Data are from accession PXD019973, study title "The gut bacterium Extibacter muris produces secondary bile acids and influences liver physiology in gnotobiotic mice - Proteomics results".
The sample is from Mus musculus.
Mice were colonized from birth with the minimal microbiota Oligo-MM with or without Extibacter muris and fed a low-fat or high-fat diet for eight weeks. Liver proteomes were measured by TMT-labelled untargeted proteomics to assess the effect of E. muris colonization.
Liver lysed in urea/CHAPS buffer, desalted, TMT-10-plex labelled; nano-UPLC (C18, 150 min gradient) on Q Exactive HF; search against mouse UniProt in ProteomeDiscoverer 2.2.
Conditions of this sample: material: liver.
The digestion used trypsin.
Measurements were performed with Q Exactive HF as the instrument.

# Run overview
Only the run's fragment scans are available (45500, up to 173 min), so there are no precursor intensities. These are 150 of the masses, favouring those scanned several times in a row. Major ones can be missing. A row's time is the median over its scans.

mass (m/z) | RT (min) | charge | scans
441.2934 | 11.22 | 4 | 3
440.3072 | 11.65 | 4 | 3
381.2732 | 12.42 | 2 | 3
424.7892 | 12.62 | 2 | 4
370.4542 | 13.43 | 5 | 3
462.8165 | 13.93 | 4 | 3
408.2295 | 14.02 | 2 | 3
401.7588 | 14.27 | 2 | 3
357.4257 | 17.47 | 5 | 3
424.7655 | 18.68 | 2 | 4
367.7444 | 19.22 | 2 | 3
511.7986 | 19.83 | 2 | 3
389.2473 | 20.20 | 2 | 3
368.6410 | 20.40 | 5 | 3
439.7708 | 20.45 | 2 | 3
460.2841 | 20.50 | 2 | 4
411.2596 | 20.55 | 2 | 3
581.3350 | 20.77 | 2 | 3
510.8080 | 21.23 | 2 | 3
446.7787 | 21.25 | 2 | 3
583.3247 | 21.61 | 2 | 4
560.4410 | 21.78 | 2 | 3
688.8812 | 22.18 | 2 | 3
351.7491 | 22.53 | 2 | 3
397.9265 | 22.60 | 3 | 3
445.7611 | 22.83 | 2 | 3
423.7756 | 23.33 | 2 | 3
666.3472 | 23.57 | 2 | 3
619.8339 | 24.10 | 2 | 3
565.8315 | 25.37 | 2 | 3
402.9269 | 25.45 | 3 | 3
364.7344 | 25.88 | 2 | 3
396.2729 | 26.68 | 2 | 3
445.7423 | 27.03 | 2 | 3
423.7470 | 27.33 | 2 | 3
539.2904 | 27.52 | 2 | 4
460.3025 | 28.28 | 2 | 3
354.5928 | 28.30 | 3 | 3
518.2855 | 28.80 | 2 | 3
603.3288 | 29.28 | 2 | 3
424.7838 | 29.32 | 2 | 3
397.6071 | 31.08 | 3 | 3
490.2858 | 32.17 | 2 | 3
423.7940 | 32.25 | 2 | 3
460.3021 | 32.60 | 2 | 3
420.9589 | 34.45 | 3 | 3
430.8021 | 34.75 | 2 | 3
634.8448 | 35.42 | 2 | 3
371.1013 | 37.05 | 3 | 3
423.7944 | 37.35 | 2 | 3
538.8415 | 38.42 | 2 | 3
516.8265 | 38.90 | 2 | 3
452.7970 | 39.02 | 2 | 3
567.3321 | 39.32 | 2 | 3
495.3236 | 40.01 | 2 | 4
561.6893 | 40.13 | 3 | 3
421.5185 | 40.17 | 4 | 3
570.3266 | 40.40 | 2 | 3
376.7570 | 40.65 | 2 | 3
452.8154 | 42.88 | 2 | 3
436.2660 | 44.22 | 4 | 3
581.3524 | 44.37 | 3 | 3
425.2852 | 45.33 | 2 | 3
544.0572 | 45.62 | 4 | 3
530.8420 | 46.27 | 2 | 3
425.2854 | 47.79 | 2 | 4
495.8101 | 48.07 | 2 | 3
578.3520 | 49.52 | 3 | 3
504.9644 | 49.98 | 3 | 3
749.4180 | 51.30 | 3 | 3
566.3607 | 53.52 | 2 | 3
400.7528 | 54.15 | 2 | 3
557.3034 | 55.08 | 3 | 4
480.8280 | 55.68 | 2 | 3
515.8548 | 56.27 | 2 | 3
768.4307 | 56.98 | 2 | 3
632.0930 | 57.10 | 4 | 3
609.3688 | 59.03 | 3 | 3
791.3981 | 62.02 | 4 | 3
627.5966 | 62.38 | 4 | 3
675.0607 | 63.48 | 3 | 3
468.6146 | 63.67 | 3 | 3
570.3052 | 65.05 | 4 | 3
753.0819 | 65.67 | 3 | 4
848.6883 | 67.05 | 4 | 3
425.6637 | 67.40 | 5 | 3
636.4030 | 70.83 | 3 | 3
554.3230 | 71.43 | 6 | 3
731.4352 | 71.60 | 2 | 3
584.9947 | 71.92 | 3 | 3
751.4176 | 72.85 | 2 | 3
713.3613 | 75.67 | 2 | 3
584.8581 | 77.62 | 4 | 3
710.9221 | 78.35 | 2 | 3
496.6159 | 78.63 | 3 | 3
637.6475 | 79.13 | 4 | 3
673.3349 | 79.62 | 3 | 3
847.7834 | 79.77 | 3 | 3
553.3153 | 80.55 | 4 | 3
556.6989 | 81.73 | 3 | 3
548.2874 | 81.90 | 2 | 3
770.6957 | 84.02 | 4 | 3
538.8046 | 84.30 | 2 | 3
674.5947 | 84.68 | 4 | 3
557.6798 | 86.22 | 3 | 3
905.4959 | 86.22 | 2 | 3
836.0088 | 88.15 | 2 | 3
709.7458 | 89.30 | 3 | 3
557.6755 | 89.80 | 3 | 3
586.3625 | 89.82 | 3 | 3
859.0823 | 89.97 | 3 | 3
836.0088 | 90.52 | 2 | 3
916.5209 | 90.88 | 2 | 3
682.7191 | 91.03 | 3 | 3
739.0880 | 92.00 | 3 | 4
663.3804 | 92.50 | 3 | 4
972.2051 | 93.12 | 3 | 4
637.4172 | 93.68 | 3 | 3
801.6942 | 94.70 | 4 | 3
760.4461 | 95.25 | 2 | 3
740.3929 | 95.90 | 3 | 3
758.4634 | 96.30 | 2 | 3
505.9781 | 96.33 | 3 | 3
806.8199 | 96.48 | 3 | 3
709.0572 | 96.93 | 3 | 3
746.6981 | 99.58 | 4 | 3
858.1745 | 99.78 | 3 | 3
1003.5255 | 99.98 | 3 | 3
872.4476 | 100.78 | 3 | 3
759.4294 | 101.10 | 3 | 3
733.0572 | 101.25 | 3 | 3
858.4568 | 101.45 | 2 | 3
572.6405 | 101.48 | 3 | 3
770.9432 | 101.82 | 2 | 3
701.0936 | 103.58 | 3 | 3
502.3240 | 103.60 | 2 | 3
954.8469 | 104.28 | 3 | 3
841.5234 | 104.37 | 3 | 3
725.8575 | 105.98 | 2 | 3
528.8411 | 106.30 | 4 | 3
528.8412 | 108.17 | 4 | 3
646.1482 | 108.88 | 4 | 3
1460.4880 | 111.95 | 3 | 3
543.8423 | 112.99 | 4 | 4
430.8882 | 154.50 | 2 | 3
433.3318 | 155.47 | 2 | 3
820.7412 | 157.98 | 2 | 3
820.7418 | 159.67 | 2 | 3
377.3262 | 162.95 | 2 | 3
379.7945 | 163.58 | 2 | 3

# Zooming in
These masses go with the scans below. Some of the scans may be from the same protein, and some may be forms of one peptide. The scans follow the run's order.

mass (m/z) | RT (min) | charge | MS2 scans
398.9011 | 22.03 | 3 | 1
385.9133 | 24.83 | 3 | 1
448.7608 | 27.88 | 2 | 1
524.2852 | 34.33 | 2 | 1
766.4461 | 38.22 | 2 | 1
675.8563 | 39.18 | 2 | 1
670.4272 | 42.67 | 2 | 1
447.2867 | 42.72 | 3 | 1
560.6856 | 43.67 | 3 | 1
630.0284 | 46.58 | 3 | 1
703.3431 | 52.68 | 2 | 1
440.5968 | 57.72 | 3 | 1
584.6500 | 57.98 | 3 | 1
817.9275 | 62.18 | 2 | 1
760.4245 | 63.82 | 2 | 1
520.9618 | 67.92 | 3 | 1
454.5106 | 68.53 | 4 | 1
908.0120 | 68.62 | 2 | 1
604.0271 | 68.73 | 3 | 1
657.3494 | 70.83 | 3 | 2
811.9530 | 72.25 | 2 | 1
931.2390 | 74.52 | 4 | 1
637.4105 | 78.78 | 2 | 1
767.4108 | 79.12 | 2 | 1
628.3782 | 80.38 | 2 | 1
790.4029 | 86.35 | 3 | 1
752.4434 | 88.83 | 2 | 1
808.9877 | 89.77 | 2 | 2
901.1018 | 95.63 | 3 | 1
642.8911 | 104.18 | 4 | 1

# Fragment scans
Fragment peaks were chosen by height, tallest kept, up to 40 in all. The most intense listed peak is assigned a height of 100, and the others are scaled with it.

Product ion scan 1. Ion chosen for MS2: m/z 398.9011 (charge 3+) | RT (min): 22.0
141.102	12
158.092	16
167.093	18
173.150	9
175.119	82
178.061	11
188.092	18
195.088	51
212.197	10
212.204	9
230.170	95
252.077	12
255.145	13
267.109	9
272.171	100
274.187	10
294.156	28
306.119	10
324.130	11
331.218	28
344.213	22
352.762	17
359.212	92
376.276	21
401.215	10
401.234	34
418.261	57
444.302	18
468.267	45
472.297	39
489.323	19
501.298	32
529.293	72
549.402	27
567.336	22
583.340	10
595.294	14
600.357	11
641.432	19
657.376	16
Top hit: [+229.1629]-NGQVVGHVR 99%
Fragment matches: {"158.09": "y1-NH3", "175.12": "y1", "230.17": "cleaved tag", "274.19": "y2", "294.16": "int VGH", "344.21": "b1", "401.23": "b2", "468.27": "y4", "501.30": "a3", "529.29": "b3", "567.34": "y5"}

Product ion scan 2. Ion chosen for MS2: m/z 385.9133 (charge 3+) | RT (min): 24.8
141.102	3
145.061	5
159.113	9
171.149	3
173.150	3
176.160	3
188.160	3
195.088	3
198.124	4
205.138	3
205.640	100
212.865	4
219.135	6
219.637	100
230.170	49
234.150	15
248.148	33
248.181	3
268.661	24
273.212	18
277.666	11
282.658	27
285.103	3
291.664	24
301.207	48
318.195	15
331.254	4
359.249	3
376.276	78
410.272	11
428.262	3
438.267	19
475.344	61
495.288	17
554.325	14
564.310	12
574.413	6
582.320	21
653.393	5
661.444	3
Top hit: [+229.1629]-AHGSVVK[+229.1629] 99%
Fragment matches: {"145.06": "int GS", "195.09": "int HG", "219.64": "b2++", "230.17": "cleaved tag", "248.15": "b3++", "273.21": "a1", "282.66": "b4-H2O++", "291.66": "b4++", "301.21": "b1", "359.25": "y1-NH3", "376.28": "y1", "410.27": "a2", "428.26": "y6++", "438.27": "b2", "475.34": "y2", "495.29": "b3", "554.33": "a4", "564.31": "b4-H2O", "574.41": "y3", "582.32": "b4", "661.44": "y4"}

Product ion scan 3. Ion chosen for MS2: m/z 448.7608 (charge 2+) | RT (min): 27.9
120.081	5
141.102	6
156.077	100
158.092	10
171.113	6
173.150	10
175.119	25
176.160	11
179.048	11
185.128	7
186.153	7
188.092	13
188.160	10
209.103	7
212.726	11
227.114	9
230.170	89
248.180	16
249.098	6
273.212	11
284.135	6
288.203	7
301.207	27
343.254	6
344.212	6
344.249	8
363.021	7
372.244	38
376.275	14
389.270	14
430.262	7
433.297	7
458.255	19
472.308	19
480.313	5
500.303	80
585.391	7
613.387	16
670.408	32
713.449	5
Top hit: [+229.1629]-AAQIGAH 99%
Fragment matches: {"156.08": "y1", "171.11": "int IG", "209.10": "y2-H2O", "227.11": "y2", "230.17": "cleaved tag", "273.21": "a1", "284.14": "y3", "301.21": "b1", "344.25": "a2", "372.24": "b2", "472.31": "a3", "500.30": "b3", "585.39": "a4", "613.39": "b4", "670.41": "b5"}

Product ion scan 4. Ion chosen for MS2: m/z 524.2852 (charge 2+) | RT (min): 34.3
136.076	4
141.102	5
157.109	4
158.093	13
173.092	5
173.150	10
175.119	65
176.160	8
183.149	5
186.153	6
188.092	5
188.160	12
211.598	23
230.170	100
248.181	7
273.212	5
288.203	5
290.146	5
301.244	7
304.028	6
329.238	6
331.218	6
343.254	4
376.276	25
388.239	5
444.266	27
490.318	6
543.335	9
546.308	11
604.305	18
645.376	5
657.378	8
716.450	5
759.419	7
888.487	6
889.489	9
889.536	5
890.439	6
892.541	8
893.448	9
Top hit: [+229.1629]-VDVNTDR 99%
Fragment matches: {"157.11": "y1-H2O", "158.09": "y1-NH3", "175.12": "y1", "230.17": "cleaved tag", "290.15": "y2", "301.24": "a1", "329.24": "b1", "444.27": "b2", "543.34": "b3", "604.31": "y5", "657.38": "b4"}

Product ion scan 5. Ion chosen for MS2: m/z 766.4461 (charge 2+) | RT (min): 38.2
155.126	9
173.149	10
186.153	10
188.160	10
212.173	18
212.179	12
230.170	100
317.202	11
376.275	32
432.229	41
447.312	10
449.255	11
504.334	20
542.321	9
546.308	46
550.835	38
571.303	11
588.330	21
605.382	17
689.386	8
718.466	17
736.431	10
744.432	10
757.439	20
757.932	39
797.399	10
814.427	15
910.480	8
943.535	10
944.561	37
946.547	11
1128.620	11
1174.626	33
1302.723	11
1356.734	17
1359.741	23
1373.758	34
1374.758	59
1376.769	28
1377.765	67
Top hit: [+229.1629]-SDRPELTGAK[+229.1629] 99%
Fragment matches: {"230.17": "cleaved tag", "317.20": "b1", "376.28": "y1", "432.23": "b2", "447.31": "y2", "504.33": "y3", "542.32": "y8-NH3++", "550.84": "y8++", "571.30": "b3-NH3", "588.33": "b3", "605.38": "y4", "718.47": "y5", "757.44": "precursor-H2O++", "757.93": "precursor-NH3++", "797.40": "b5-NH3", "814.43": "b5", "910.48": "b6-NH3", "944.56": "y7"}

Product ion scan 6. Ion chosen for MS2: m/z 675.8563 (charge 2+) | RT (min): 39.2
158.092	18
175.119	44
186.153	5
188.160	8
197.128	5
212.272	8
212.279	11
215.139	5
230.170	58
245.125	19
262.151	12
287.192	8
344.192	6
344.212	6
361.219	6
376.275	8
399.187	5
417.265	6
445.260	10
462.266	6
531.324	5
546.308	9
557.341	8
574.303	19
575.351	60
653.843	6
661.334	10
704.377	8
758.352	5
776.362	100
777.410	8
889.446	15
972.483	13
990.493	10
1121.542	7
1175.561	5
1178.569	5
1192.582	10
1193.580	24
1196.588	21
Top hit: [+229.1629]-GGTESDLTVSR 99%
Fragment matches: {"158.09": "y1-NH3", "175.12": "y1", "197.13": "int LT-H2O", "215.14": "int LT", "230.17": "cleaved tag", "245.13": "y2-NH3", "262.15": "y2", "287.19": "b1", "344.19": "y3-NH3", "344.21": "b2", "361.22": "y3", "417.27": "a3", "445.26": "b3", "462.27": "y4", "546.31": "a4", "557.34": "y5-H2O", "574.30": "b4", "575.35": "y5", "661.33": "b5", "758.35": "b6-H2O", "776.36": "b6", "777.41": "y7", "889.45": "b7", "972.48": "b8-H2O", "990.49": "b8"}

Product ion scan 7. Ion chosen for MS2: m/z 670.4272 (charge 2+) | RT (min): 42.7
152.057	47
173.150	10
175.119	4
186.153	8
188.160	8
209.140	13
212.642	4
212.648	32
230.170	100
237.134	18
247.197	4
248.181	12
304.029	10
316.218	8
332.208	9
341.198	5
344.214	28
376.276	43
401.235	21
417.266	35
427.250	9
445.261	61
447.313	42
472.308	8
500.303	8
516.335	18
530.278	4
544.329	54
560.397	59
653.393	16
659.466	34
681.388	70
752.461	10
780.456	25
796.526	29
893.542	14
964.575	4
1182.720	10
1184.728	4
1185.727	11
Top hit: [+229.1629]-NTVHVLAK[+229.1629] 99%
Fragment matches: {"209.14": "int VH-CO", "230.17": "cleaved tag", "237.13": "int VH", "316.22": "a1", "341.20": "b4++", "344.21": "b1", "376.28": "y1", "417.27": "a2", "427.25": "b2-H2O", "445.26": "b2", "447.31": "y2", "516.34": "a3", "544.33": "b3", "560.40": "y3", "653.39": "a4", "659.47": "y4", "681.39": "b4", "752.46": "a5", "780.46": "b5", "796.53": "y5", "893.54": "b6", "964.58": "b7"}

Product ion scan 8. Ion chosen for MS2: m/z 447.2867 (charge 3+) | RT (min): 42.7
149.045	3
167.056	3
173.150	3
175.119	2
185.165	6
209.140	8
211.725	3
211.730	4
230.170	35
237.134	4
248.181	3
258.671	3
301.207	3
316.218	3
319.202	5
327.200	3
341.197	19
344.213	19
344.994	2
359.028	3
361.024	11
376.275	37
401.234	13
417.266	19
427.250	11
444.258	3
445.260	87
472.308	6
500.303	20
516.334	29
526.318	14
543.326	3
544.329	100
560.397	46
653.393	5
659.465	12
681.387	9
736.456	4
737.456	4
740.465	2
The same neutral mass as scan 7, at another charge and at about the same time. The peaks in common include scan 7's b1, b2, b3, b4, b4++, y1, y3 and y4.
Top hit: [+229.1629]-NTVHVLAK[+229.1629] 99%
Fragment matches: {"209.14": "int VH-CO", "230.17": "cleaved tag", "237.13": "int VH", "316.22": "a1", "341.20": "b4++", "344.21": "b1", "376.28": "y1", "417.27": "a2", "427.25": "b2-H2O", "445.26": "b2", "516.33": "a3", "526.32": "b3-H2O", "544.33": "b3", "560.40": "y3", "653.39": "a4", "659.47": "y4", "681.39": "b4"}

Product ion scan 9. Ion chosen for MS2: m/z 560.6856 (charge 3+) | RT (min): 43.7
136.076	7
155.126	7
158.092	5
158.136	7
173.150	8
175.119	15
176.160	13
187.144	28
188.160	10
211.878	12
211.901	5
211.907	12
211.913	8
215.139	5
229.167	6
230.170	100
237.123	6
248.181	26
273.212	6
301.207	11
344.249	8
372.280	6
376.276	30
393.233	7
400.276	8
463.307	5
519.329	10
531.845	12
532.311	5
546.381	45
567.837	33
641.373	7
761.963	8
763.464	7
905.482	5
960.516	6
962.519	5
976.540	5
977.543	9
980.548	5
Top hit: none found

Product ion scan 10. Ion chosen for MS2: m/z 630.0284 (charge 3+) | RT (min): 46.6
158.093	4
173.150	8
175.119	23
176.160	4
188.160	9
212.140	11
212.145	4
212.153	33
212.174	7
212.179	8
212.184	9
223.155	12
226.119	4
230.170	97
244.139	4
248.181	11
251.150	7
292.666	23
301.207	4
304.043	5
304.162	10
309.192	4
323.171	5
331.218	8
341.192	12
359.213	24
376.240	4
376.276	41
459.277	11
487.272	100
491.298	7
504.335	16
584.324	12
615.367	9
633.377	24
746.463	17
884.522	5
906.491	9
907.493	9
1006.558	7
Top hit: [+229.1629]-EQPPPQVHIEQK[+229.1629] 99%
Fragment matches: {"223.16": "int HI-CO", "226.12": "int QP", "230.17": "cleaved tag", "251.15": "int HI", "323.17": "int QPP", "331.22": "a1", "359.21": "b1", "376.28": "y1", "459.28": "a2", "487.27": "b2", "504.34": "y2", "584.32": "b3", "615.37": "y3-H2O", "633.38": "y3", "746.46": "y4", "906.49": "b6", "907.49": "b6 iso1"}

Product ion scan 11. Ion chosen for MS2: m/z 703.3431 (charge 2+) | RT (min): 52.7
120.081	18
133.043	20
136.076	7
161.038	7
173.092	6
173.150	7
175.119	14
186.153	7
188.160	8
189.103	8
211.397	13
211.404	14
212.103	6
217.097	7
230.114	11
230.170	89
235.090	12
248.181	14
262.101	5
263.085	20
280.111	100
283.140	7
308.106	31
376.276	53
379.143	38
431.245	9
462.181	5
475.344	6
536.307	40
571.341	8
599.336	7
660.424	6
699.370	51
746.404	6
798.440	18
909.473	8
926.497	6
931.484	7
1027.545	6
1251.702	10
Top hit: C[+57.0215]FATQVYC[+57.0215]K[+229.1629] 99%
Fragment matches: {"120.08": "F immonium", "133.04": "a1", "136.08": "Y immonium", "173.09": "int AT", "212.10": "int TQ-H2O", "230.11": "int TQ", "230.17": "cleaved tag", "280.11": "a2", "308.11": "b2", "376.28": "y1", "379.14": "b3", "462.18": "b4-H2O", "536.31": "y2", "699.37": "y3", "798.44": "y4", "909.47": "y5-NH3", "926.50": "y5", "1027.55": "y6"}

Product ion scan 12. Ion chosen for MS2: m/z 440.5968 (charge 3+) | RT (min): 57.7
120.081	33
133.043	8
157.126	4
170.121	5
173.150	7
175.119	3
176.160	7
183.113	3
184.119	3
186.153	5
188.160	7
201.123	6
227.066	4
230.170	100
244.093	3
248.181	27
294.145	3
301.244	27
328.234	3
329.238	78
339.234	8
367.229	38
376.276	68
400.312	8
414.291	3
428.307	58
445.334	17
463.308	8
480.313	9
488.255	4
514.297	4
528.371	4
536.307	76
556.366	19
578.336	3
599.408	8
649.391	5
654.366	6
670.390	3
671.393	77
Top hit: [+229.1629]-VVQDLC[+57.0215]K[+229.1629] 99%
Fragment matches: {"133.04": "C(cam) immonium", "230.17": "cleaved tag", "244.09": "int QD", "301.24": "a1", "329.24": "b1", "376.28": "y1", "400.31": "a2", "428.31": "b2", "528.37": "a3", "536.31": "y2", "556.37": "b3", "649.39": "y3", "654.37": "b4-NH3", "671.39": "b4"}

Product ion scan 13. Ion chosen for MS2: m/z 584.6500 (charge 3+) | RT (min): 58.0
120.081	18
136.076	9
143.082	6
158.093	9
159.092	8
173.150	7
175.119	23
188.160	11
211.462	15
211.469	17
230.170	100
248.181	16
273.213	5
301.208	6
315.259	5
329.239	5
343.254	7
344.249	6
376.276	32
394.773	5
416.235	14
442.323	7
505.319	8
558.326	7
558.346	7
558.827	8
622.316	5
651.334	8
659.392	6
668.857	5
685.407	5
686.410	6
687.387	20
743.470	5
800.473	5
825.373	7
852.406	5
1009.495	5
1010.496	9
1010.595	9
Top hit: [+229.1629]-ADWSSLSRDEK[+229.1629] 70%
Fragment matches: {"159.09": "W immonium", "230.17": "cleaved tag", "273.21": "a1", "301.21": "b1", "376.28": "y1", "416.24": "b2", "505.32": "y2", "668.86": "y9++"}

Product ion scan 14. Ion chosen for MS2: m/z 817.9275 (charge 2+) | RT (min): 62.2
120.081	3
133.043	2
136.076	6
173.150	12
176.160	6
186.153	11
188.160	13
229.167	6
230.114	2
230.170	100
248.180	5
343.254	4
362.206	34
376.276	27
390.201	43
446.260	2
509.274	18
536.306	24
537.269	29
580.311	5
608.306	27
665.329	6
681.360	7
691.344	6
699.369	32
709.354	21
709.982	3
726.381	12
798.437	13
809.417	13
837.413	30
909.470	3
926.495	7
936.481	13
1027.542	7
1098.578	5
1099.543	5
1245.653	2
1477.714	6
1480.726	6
Compared with scan 11, the neutral mass is about 229.17 Da heavier. Recurring here: scan 11's y1, y2, y3, y4, y5 and y6. Shifted by that mass: that scan's b2 to 537.27, b3 to 608.31.
Top hit: [+229.1629]-C[+57.0215]FATQVYC[+57.0215]K[+229.1629] 99%
Fragment matches: {"120.08": "F immonium", "133.04": "C(cam) immonium", "136.08": "Y immonium", "230.11": "int TQ", "230.17": "cleaved tag", "362.21": "a1", "376.28": "y1", "390.20": "b1", "509.27": "a2", "536.31": "y2", "537.27": "b2", "580.31": "a3", "608.31": "b3", "681.36": "y3-H2O", "691.34": "b4-H2O", "699.37": "y3", "709.35": "b4", "798.44": "y4", "809.42": "precursor-NH3++", "837.41": "b5", "909.47": "y5-NH3", "926.50": "y5", "936.48": "b6", "1027.54": "y6", "1098.58": "y7", "1099.54": "b7", "1245.65": "y8"}

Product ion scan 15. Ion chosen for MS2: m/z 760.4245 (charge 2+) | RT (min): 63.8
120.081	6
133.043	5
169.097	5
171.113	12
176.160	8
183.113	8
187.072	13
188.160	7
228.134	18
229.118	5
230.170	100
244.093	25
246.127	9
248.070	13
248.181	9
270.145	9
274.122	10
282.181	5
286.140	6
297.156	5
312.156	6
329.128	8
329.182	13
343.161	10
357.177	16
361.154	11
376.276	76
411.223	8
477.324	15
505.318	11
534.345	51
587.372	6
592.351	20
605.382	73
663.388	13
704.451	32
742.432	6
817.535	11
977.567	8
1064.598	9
Top hit: LGGEVSC[+57.0215]LVAGTK[+229.1629] 99%
Fragment matches: {"133.04": "C(cam) immonium", "171.11": "b2", "187.07": "int GE", "228.13": "b3", "229.12": "int EV", "230.17": "cleaved tag", "244.09": "int GGE", "246.13": "int C[+57.0215]L-CO", "248.07": "int SC[+57.0215]", "274.12": "int C[+57.0215]L", "286.14": "int GEV", "329.18": "a4", "343.16": "int GGEV", "357.18": "b4", "361.15": "int SC[+57.0215]L", "376.28": "y1", "477.32": "y2", "534.35": "y3", "587.37": "y4-H2O", "605.38": "y4", "704.45": "y5", "817.54": "y6", "977.57": "y7", "1064.60": "y8"}

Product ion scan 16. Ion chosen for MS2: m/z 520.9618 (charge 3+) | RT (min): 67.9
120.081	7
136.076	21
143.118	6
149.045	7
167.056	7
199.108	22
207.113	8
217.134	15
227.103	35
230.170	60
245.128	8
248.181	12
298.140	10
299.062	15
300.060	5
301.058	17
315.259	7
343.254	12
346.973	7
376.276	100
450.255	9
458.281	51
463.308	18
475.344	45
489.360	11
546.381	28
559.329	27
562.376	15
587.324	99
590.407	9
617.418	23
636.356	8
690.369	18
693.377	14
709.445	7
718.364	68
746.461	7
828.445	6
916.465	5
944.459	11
Top hit: [+229.1629]-IDEMPEAAVK[+229.1629] 99%
Fragment matches: {"199.11": "int PE-CO", "227.10": "int PE", "230.17": "cleaved tag", "298.14": "int PEA", "315.26": "a1", "343.25": "b1", "376.28": "y1", "458.28": "b2", "475.34": "y2", "546.38": "y3", "559.33": "a3", "587.32": "b3", "617.42": "y4", "690.37": "a4", "718.36": "b4", "746.46": "y5", "916.47": "a6", "944.46": "b6"}

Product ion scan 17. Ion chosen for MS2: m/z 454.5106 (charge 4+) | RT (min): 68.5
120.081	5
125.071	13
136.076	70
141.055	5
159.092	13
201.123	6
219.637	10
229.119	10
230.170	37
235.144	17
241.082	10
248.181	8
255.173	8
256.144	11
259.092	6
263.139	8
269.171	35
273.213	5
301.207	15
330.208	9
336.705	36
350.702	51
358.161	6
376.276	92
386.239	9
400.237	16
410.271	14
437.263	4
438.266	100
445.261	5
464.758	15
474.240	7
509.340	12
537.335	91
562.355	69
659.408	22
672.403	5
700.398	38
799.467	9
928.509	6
Top hit: [+229.1629]-AHVYVEEVPWK[+229.1629] 99%
Fragment matches: {"136.08": "Y immonium", "159.09": "W immonium", "201.12": "int VE-CO", "219.64": "b2++", "229.12": "int VE", "230.17": "cleaved tag", "235.14": "int VY-CO", "241.08": "int EE-H2O", "259.09": "int EE", "263.14": "int VY", "269.17": "b3++", "273.21": "a1", "301.21": "b1", "330.21": "y3++", "350.70": "b4++", "358.16": "int VEE", "376.28": "y1", "400.24": "b5++", "410.27": "a2", "438.27": "b2", "464.76": "b6++", "509.34": "a3", "537.34": "b3", "562.36": "y2", "659.41": "y3", "672.40": "a4", "700.40": "b4", "799.47": "b5", "928.51": "b6"}

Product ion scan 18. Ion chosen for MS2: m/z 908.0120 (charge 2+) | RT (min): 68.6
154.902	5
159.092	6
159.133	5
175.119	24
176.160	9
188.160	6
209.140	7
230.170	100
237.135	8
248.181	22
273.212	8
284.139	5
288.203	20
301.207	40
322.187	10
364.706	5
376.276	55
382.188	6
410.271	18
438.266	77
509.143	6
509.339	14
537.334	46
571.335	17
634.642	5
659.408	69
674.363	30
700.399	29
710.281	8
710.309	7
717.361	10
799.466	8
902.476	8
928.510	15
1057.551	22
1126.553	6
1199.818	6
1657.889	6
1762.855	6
Same neutral mass as scan 17, at another charge and at about the same time. The peaks in common include scan 17's b1, b2, b3, b4, b5, b6, y1 and y3.
Top hit: [+229.1629]-AHVYVEEVPWK[+229.1629] 99%
Fragment matches: {"159.09": "W immonium", "209.14": "int HV-CO", "230.17": "cleaved tag", "237.14": "int HV", "273.21": "a1", "284.14": "int PW", "301.21": "b1", "376.28": "y1", "410.27": "a2", "438.27": "b2", "509.34": "a3", "537.33": "b3", "659.41": "y3", "700.40": "b4", "799.47": "b5", "928.51": "b6", "1057.55": "b7"}

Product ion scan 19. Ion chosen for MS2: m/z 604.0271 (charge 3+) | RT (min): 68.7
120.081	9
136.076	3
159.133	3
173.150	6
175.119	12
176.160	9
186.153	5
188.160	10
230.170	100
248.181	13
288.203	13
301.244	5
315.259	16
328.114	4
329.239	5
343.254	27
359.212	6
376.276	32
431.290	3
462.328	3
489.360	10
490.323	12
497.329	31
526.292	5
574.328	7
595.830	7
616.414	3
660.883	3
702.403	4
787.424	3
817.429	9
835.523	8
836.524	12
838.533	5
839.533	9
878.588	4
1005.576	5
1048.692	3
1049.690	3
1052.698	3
Top hit: [+229.1629]-LFPDDPYK[+229.1629]K[+229.1629] 98%
Fragment matches: {"120.08": "F immonium", "136.08": "Y immonium", "230.17": "cleaved tag", "315.26": "a1", "328.11": "int PDD", "343.25": "b1", "376.28": "y1", "462.33": "a2", "490.32": "b2", "497.33": "y4++", "660.88": "y7++", "702.40": "b4", "817.43": "b5", "878.59": "y3-H2O"}

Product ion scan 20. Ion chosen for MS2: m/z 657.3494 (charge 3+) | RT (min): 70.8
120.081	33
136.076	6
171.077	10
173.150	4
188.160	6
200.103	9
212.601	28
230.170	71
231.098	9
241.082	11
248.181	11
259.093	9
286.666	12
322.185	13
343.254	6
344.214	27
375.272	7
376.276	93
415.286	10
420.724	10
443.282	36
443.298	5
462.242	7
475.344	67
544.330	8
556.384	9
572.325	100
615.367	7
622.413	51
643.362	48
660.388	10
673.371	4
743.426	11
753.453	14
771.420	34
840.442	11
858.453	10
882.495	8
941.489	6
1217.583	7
Top hit: [+229.1629]-NVEAQSTEEMFVK[+229.1629] 99%
Fragment matches: {"120.08": "F immonium", "200.10": "int AQ", "230.17": "cleaved tag", "231.10": "int TE", "241.08": "int EE-H2O", "259.09": "int EE", "344.21": "b1", "376.28": "y1", "415.29": "a2", "443.28": "b2", "475.34": "y2", "544.33": "a3", "572.33": "b3", "615.37": "a4", "622.41": "y3", "643.36": "b4", "743.43": "a5", "753.45": "y4", "771.42": "b5", "840.44": "b6-H2O", "858.45": "b6", "882.50": "y5", "941.49": "b7-H2O", "1217.58": "b9"}

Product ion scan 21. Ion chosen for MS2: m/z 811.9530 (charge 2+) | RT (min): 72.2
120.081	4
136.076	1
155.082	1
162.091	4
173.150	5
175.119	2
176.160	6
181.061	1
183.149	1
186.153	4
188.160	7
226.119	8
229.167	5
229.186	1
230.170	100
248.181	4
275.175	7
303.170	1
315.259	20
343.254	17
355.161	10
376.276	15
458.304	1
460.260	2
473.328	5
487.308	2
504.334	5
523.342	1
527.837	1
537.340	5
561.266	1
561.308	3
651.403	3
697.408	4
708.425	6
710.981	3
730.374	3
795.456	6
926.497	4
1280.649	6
Top hit: [+229.1629]-LPQEMSGFQK[+229.1629] 99%
Fragment matches: {"120.08": "F immonium", "230.17": "cleaved tag", "315.26": "a1", "343.25": "b1", "355.16": "int PQE", "376.28": "y1", "487.31": "y2-NH3", "504.33": "y2", "651.40": "y3", "697.41": "b4", "708.43": "y4", "795.46": "y5", "926.50": "y6", "1280.65": "y9"}

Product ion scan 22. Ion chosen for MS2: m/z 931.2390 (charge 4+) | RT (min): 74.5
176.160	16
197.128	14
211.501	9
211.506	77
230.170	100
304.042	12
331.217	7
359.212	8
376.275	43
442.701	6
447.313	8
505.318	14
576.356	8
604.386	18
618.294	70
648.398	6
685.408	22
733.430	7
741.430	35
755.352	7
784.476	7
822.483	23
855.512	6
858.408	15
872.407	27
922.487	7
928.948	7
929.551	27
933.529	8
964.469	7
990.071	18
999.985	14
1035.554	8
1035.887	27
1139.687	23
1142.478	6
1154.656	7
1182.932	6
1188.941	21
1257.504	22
Top hit: [+229.1629]-ESGDHEEEDK[+229.1629]EIAALEGERPLPVEVEK[+229.1629] 99%
Fragment matches: {"197.13": "int PV", "230.17": "cleaved tag", "331.22": "a1", "359.21": "b1", "376.28": "y1", "442.70": "b6++", "505.32": "y2", "604.39": "y3", "618.29": "b4", "648.40": "y9++", "733.43": "y4", "741.43": "y11++", "755.35": "b5", "822.48": "y18+++", "872.41": "b11++", "928.95": "b12++", "929.55": "y6", "933.53": "y15++", "964.47": "b13++", "990.07": "y16++", "999.99": "b14++", "1035.55": "y23+++", "1139.69": "y8", "1142.48": "b8", "1257.50": "b9"}

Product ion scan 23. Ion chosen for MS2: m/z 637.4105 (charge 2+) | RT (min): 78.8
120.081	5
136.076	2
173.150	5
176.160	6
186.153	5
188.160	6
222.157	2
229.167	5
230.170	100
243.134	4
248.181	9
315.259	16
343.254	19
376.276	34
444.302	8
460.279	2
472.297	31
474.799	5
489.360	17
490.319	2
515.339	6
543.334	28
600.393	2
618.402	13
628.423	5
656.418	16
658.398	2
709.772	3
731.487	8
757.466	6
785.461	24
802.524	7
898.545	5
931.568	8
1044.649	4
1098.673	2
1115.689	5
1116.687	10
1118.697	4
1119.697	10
Top hit: [+229.1629]-LEALELK[+229.1629] 99%
Fragment matches: {"230.17": "cleaved tag", "243.13": "int LE", "315.26": "a1", "343.25": "b1", "376.28": "y1", "444.30": "a2", "472.30": "b2", "489.36": "y2", "515.34": "a3", "543.33": "b3", "600.39": "y3-H2O", "618.40": "y3", "628.42": "a4", "656.42": "b4", "731.49": "y4", "757.47": "a5", "785.46": "b5", "802.52": "y5", "898.55": "b6", "931.57": "y6"}

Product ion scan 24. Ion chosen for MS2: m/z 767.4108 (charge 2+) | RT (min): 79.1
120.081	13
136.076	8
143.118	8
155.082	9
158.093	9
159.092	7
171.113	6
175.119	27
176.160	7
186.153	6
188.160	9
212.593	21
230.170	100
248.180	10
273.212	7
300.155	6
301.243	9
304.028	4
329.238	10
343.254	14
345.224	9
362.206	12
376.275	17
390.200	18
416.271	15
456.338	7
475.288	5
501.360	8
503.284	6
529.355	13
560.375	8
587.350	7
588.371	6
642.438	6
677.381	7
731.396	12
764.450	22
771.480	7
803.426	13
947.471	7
Top hit: [+229.1629]-C[+57.0215]ILDSELEGIR 99%
Fragment matches: {"158.09": "y1-NH3", "175.12": "y1", "230.17": "cleaved tag", "300.16": "int LEG", "345.22": "y3", "362.21": "a1", "390.20": "b1", "475.29": "a2", "503.28": "b2", "587.35": "y5", "588.37": "a3", "731.40": "b4", "803.43": "y7", "947.47": "b6"}

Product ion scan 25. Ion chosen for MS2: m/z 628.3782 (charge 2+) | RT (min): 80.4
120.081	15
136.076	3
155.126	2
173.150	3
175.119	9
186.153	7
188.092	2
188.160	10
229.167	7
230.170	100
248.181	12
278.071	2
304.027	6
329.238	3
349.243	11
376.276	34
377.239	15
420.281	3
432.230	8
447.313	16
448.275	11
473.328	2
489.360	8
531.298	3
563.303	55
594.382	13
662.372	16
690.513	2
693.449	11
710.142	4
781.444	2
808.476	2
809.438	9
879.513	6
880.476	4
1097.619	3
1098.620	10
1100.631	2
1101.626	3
Top hit: [+229.1629]-FADVFAK[+229.1629] 99%
Fragment matches: {"120.08": "F immonium", "230.17": "cleaved tag", "349.24": "a1", "376.28": "y1", "377.24": "b1", "420.28": "a2", "447.31": "y2", "448.28": "b2", "563.30": "b3", "594.38": "y3", "662.37": "b4", "693.45": "y4", "781.44": "a5", "808.48": "y5", "809.44": "b5", "879.51": "y6", "880.48": "b6"}

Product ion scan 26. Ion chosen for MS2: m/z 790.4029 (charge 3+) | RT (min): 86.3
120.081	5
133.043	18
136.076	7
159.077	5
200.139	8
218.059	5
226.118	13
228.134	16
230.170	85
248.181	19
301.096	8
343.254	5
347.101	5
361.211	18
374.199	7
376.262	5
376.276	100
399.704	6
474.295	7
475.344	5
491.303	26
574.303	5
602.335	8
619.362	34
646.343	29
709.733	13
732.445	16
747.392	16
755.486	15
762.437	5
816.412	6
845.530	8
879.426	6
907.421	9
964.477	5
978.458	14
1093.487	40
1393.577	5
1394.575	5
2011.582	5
Top hit: [+229.1629]-MLGDTC[+57.0215]ADC[+57.0215]GTILLQDK[+229.1629] 99%
Fragment matches: {"133.04": "C(cam) immonium", "159.08": "int GT", "218.06": "int C[+57.0215]G", "230.17": "cleaved tag", "347.10": "int C[+57.0215]AD", "361.21": "b1", "376.28": "y1", "474.30": "b2", "491.30": "y2", "602.34": "y3-NH3", "619.36": "y3", "646.34": "b4", "732.45": "y4", "747.39": "b5", "845.53": "y5", "879.43": "a6", "907.42": "b6", "978.46": "b7", "1093.49": "b8", "1393.58": "b11-H2O", "1394.58": "b11-H2O iso1"}

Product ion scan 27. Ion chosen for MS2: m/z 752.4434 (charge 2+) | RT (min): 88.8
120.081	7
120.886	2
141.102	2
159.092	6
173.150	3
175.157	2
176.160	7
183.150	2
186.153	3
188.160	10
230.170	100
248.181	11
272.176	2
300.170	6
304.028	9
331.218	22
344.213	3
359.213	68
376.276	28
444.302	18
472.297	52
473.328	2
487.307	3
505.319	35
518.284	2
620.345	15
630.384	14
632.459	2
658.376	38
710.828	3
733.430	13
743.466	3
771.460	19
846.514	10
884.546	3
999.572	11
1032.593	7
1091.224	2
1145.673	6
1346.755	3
Top hit: [+229.1629]-ELWIIDEK[+229.1629] 99%
Fragment matches: {"159.09": "W immonium", "230.17": "cleaved tag", "272.18": "int LW-CO", "300.17": "int LW", "331.22": "a1", "359.21": "b1", "376.28": "y1", "444.30": "a2", "472.30": "b2", "487.31": "y2-H2O", "505.32": "y2", "620.35": "y3", "630.38": "a3", "658.38": "b3", "733.43": "y4", "743.47": "a4", "771.46": "b4", "846.51": "y5", "884.55": "b5", "999.57": "b6", "1032.59": "y6", "1145.67": "y7"}

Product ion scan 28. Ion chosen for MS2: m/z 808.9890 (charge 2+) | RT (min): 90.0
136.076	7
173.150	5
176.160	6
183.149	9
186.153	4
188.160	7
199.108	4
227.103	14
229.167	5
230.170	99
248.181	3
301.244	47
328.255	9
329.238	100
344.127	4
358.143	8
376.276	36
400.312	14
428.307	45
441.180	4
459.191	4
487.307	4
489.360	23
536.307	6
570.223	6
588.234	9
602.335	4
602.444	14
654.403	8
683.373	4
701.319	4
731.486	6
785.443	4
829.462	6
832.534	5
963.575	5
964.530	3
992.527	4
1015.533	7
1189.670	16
Top hit: [+229.1629]-VVPEMTEILK[+229.1629] 99%
Fragment matches: {"199.11": "int PE-CO", "227.10": "int PE", "230.17": "cleaved tag", "301.24": "a1", "329.24": "b1", "358.14": "int PEM", "376.28": "y1", "400.31": "a2", "428.31": "b2", "459.19": "int PEMT", "489.36": "y2", "588.23": "int PEMTE", "602.44": "y3", "654.40": "b4", "701.32": "int PEMTEI", "731.49": "y4", "785.44": "b5", "832.53": "y5", "963.58": "y6", "1015.53": "b7", "1189.67": "y8"}

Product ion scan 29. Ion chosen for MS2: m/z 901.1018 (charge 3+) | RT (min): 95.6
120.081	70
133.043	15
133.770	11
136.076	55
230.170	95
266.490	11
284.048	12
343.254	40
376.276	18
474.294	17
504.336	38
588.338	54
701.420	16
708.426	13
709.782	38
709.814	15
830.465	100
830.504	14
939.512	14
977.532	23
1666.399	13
Top hit: [+229.1629]-LMNIEFYDC[+57.0215]SC[+57.0215]VSGSGFQK[+229.1629] as its M+1 isotope 99%
Fragment matches: {"120.08": "F immonium", "133.04": "C(cam) immonium", "136.08": "Y immonium", "230.17": "cleaved tag", "343.25": "b1", "376.28": "y1", "474.29": "b2", "504.34": "y2", "588.34": "b3", "701.42": "b4", "708.43": "y4", "830.47": "b5", "939.51": "y7", "977.53": "b6"}

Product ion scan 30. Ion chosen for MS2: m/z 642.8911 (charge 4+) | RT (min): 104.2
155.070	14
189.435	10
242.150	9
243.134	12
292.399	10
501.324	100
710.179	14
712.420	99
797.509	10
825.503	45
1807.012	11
Top hit: [+229.1629]-LSAWTK[+229.1629]PDYLK[+229.1629]TTK[+229.1629] 25%
Fragment matches: {"501.32": "b3", "712.42": "y8++"}

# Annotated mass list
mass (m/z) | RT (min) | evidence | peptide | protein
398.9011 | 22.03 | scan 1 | [+229.1629]-NGQVVGHVR | Sardh
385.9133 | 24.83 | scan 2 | [+229.1629]-AHGSVVK[+229.1629] | Cox4i1
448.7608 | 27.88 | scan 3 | [+229.1629]-AAQIGAH | Etfdh
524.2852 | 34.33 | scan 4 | [+229.1629]-VDVNTDR | Sdf4
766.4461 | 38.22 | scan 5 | [+229.1629]-SDRPELTGAK[+229.1629] | Etfa
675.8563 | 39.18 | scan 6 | [+229.1629]-GGTESDLTVSR | Sardh
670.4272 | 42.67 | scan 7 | [+229.1629]-NTVHVLAK[+229.1629] | Uox
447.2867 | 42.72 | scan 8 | [+229.1629]-NTVHVLAK[+229.1629] | Uox
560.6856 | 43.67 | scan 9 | unlabelled | -
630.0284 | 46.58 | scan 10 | [+229.1629]-EQPPPQVHIEQK[+229.1629] | Ecm1
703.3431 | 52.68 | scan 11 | C[+57.0215]FATQVYC[+57.0215]K[+229.1629] | Uox
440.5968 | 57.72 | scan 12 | [+229.1629]-VVQDLC[+57.0215]K[+229.1629] | Etfa
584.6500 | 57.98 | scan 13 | [+229.1629]-ADWSSLSRDEK[+229.1629] (uncertain) | Cox4i1, if the peptide is right
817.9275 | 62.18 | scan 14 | [+229.1629]-C[+57.0215]FATQVYC[+57.0215]K[+229.1629] | Uox
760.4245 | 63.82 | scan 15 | LGGEVSC[+57.0215]LVAGTK[+229.1629] | Etfa
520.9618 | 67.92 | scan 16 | [+229.1629]-IDEMPEAAVK[+229.1629] | Hdgf
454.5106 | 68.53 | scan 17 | [+229.1629]-AHVYVEEVPWK[+229.1629] | Uox
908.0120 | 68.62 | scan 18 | [+229.1629]-AHVYVEEVPWK[+229.1629] | Uox
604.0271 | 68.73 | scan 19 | [+229.1629]-LFPDDPYK[+229.1629]K[+229.1629] | Gsto1
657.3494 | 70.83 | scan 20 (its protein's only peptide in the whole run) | [+229.1629]-NVEAQSTEEMFVK[+229.1629] | Cd47 (rests on one peptide)
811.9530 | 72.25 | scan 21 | [+229.1629]-LPQEMSGFQK[+229.1629] | Cr1l
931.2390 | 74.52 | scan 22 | [+229.1629]-ESGDHEEEDK[+229.1629]EIAALEGERPLPVEVEK[+229.1629] | Hdgf
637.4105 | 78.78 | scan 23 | [+229.1629]-LEALELK[+229.1629] | Gsto1 (or a close relative)
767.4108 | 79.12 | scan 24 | [+229.1629]-C[+57.0215]ILDSELEGIR | Gcat
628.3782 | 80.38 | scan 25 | [+229.1629]-FADVFAK[+229.1629] | Amacr
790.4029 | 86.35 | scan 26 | [+229.1629]-MLGDTC[+57.0215]ADC[+57.0215]GTILLQDK[+229.1629] | Znrd2
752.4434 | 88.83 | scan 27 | [+229.1629]-ELWIIDEK[+229.1629] | Etfdh
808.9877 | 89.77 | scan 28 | [+229.1629]-VVPEMTEILK[+229.1629] | Etfa
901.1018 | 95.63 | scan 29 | [+229.1629]-LMNIEFYDC[+57.0215]SC[+57.0215]VSGSGFQK[+229.1629] as its M+1 isotope | Slco1b2
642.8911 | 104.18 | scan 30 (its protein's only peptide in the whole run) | [+229.1629]-LSAWTK[+229.1629]PDYLK[+229.1629]TTK[+229.1629] (only a guess) | Serpinb9c, if the peptide is right (rests on one peptide)

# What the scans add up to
- Scans 1 and 6: 2 peptides of Sarcosine dehydrogenase, mitochondrial (Sardh, Q99LB7). These scans cover residues 616-626 and 846-854 of its 919 residues.
- Scans 3 and 27: 2 peptides of Electron transfer flavoprotein-ubiquinone oxidoreductase, mitochondrial (Etfdh, Q921G7). These scans cover residues 105-111 and 276-283 of its 616 residues.
- Scans 5, 12, 15 and 28: 4 peptides of Electron transfer flavoprotein subunit alpha, mitochondrial (Etfa, Q99LC5). These scans cover residues 47-59, 63-69, 207-216 and 322-331 of its 333 residues.
- Scans 7, 8, 11, 14, 17 and 18: 3 peptides of Uricase (Uox, P25688). These scans cover residues 73-80, 108-118 and 188-196 of its 303 residues.
- Scans 16 and 22: 2 peptides of Hepatoma-derived growth factor (Hdgf, P51859). These scans cover residues 30-39 and 171-197 of its 237 residues.
- Scans 19 and 23: 2 peptides of Glutathione S-transferase omega-1 (Gsto1, O09131). These scans cover residues 102-110 and 183-189 of its 240 residues. 1 of the peptides could also come from a close relative.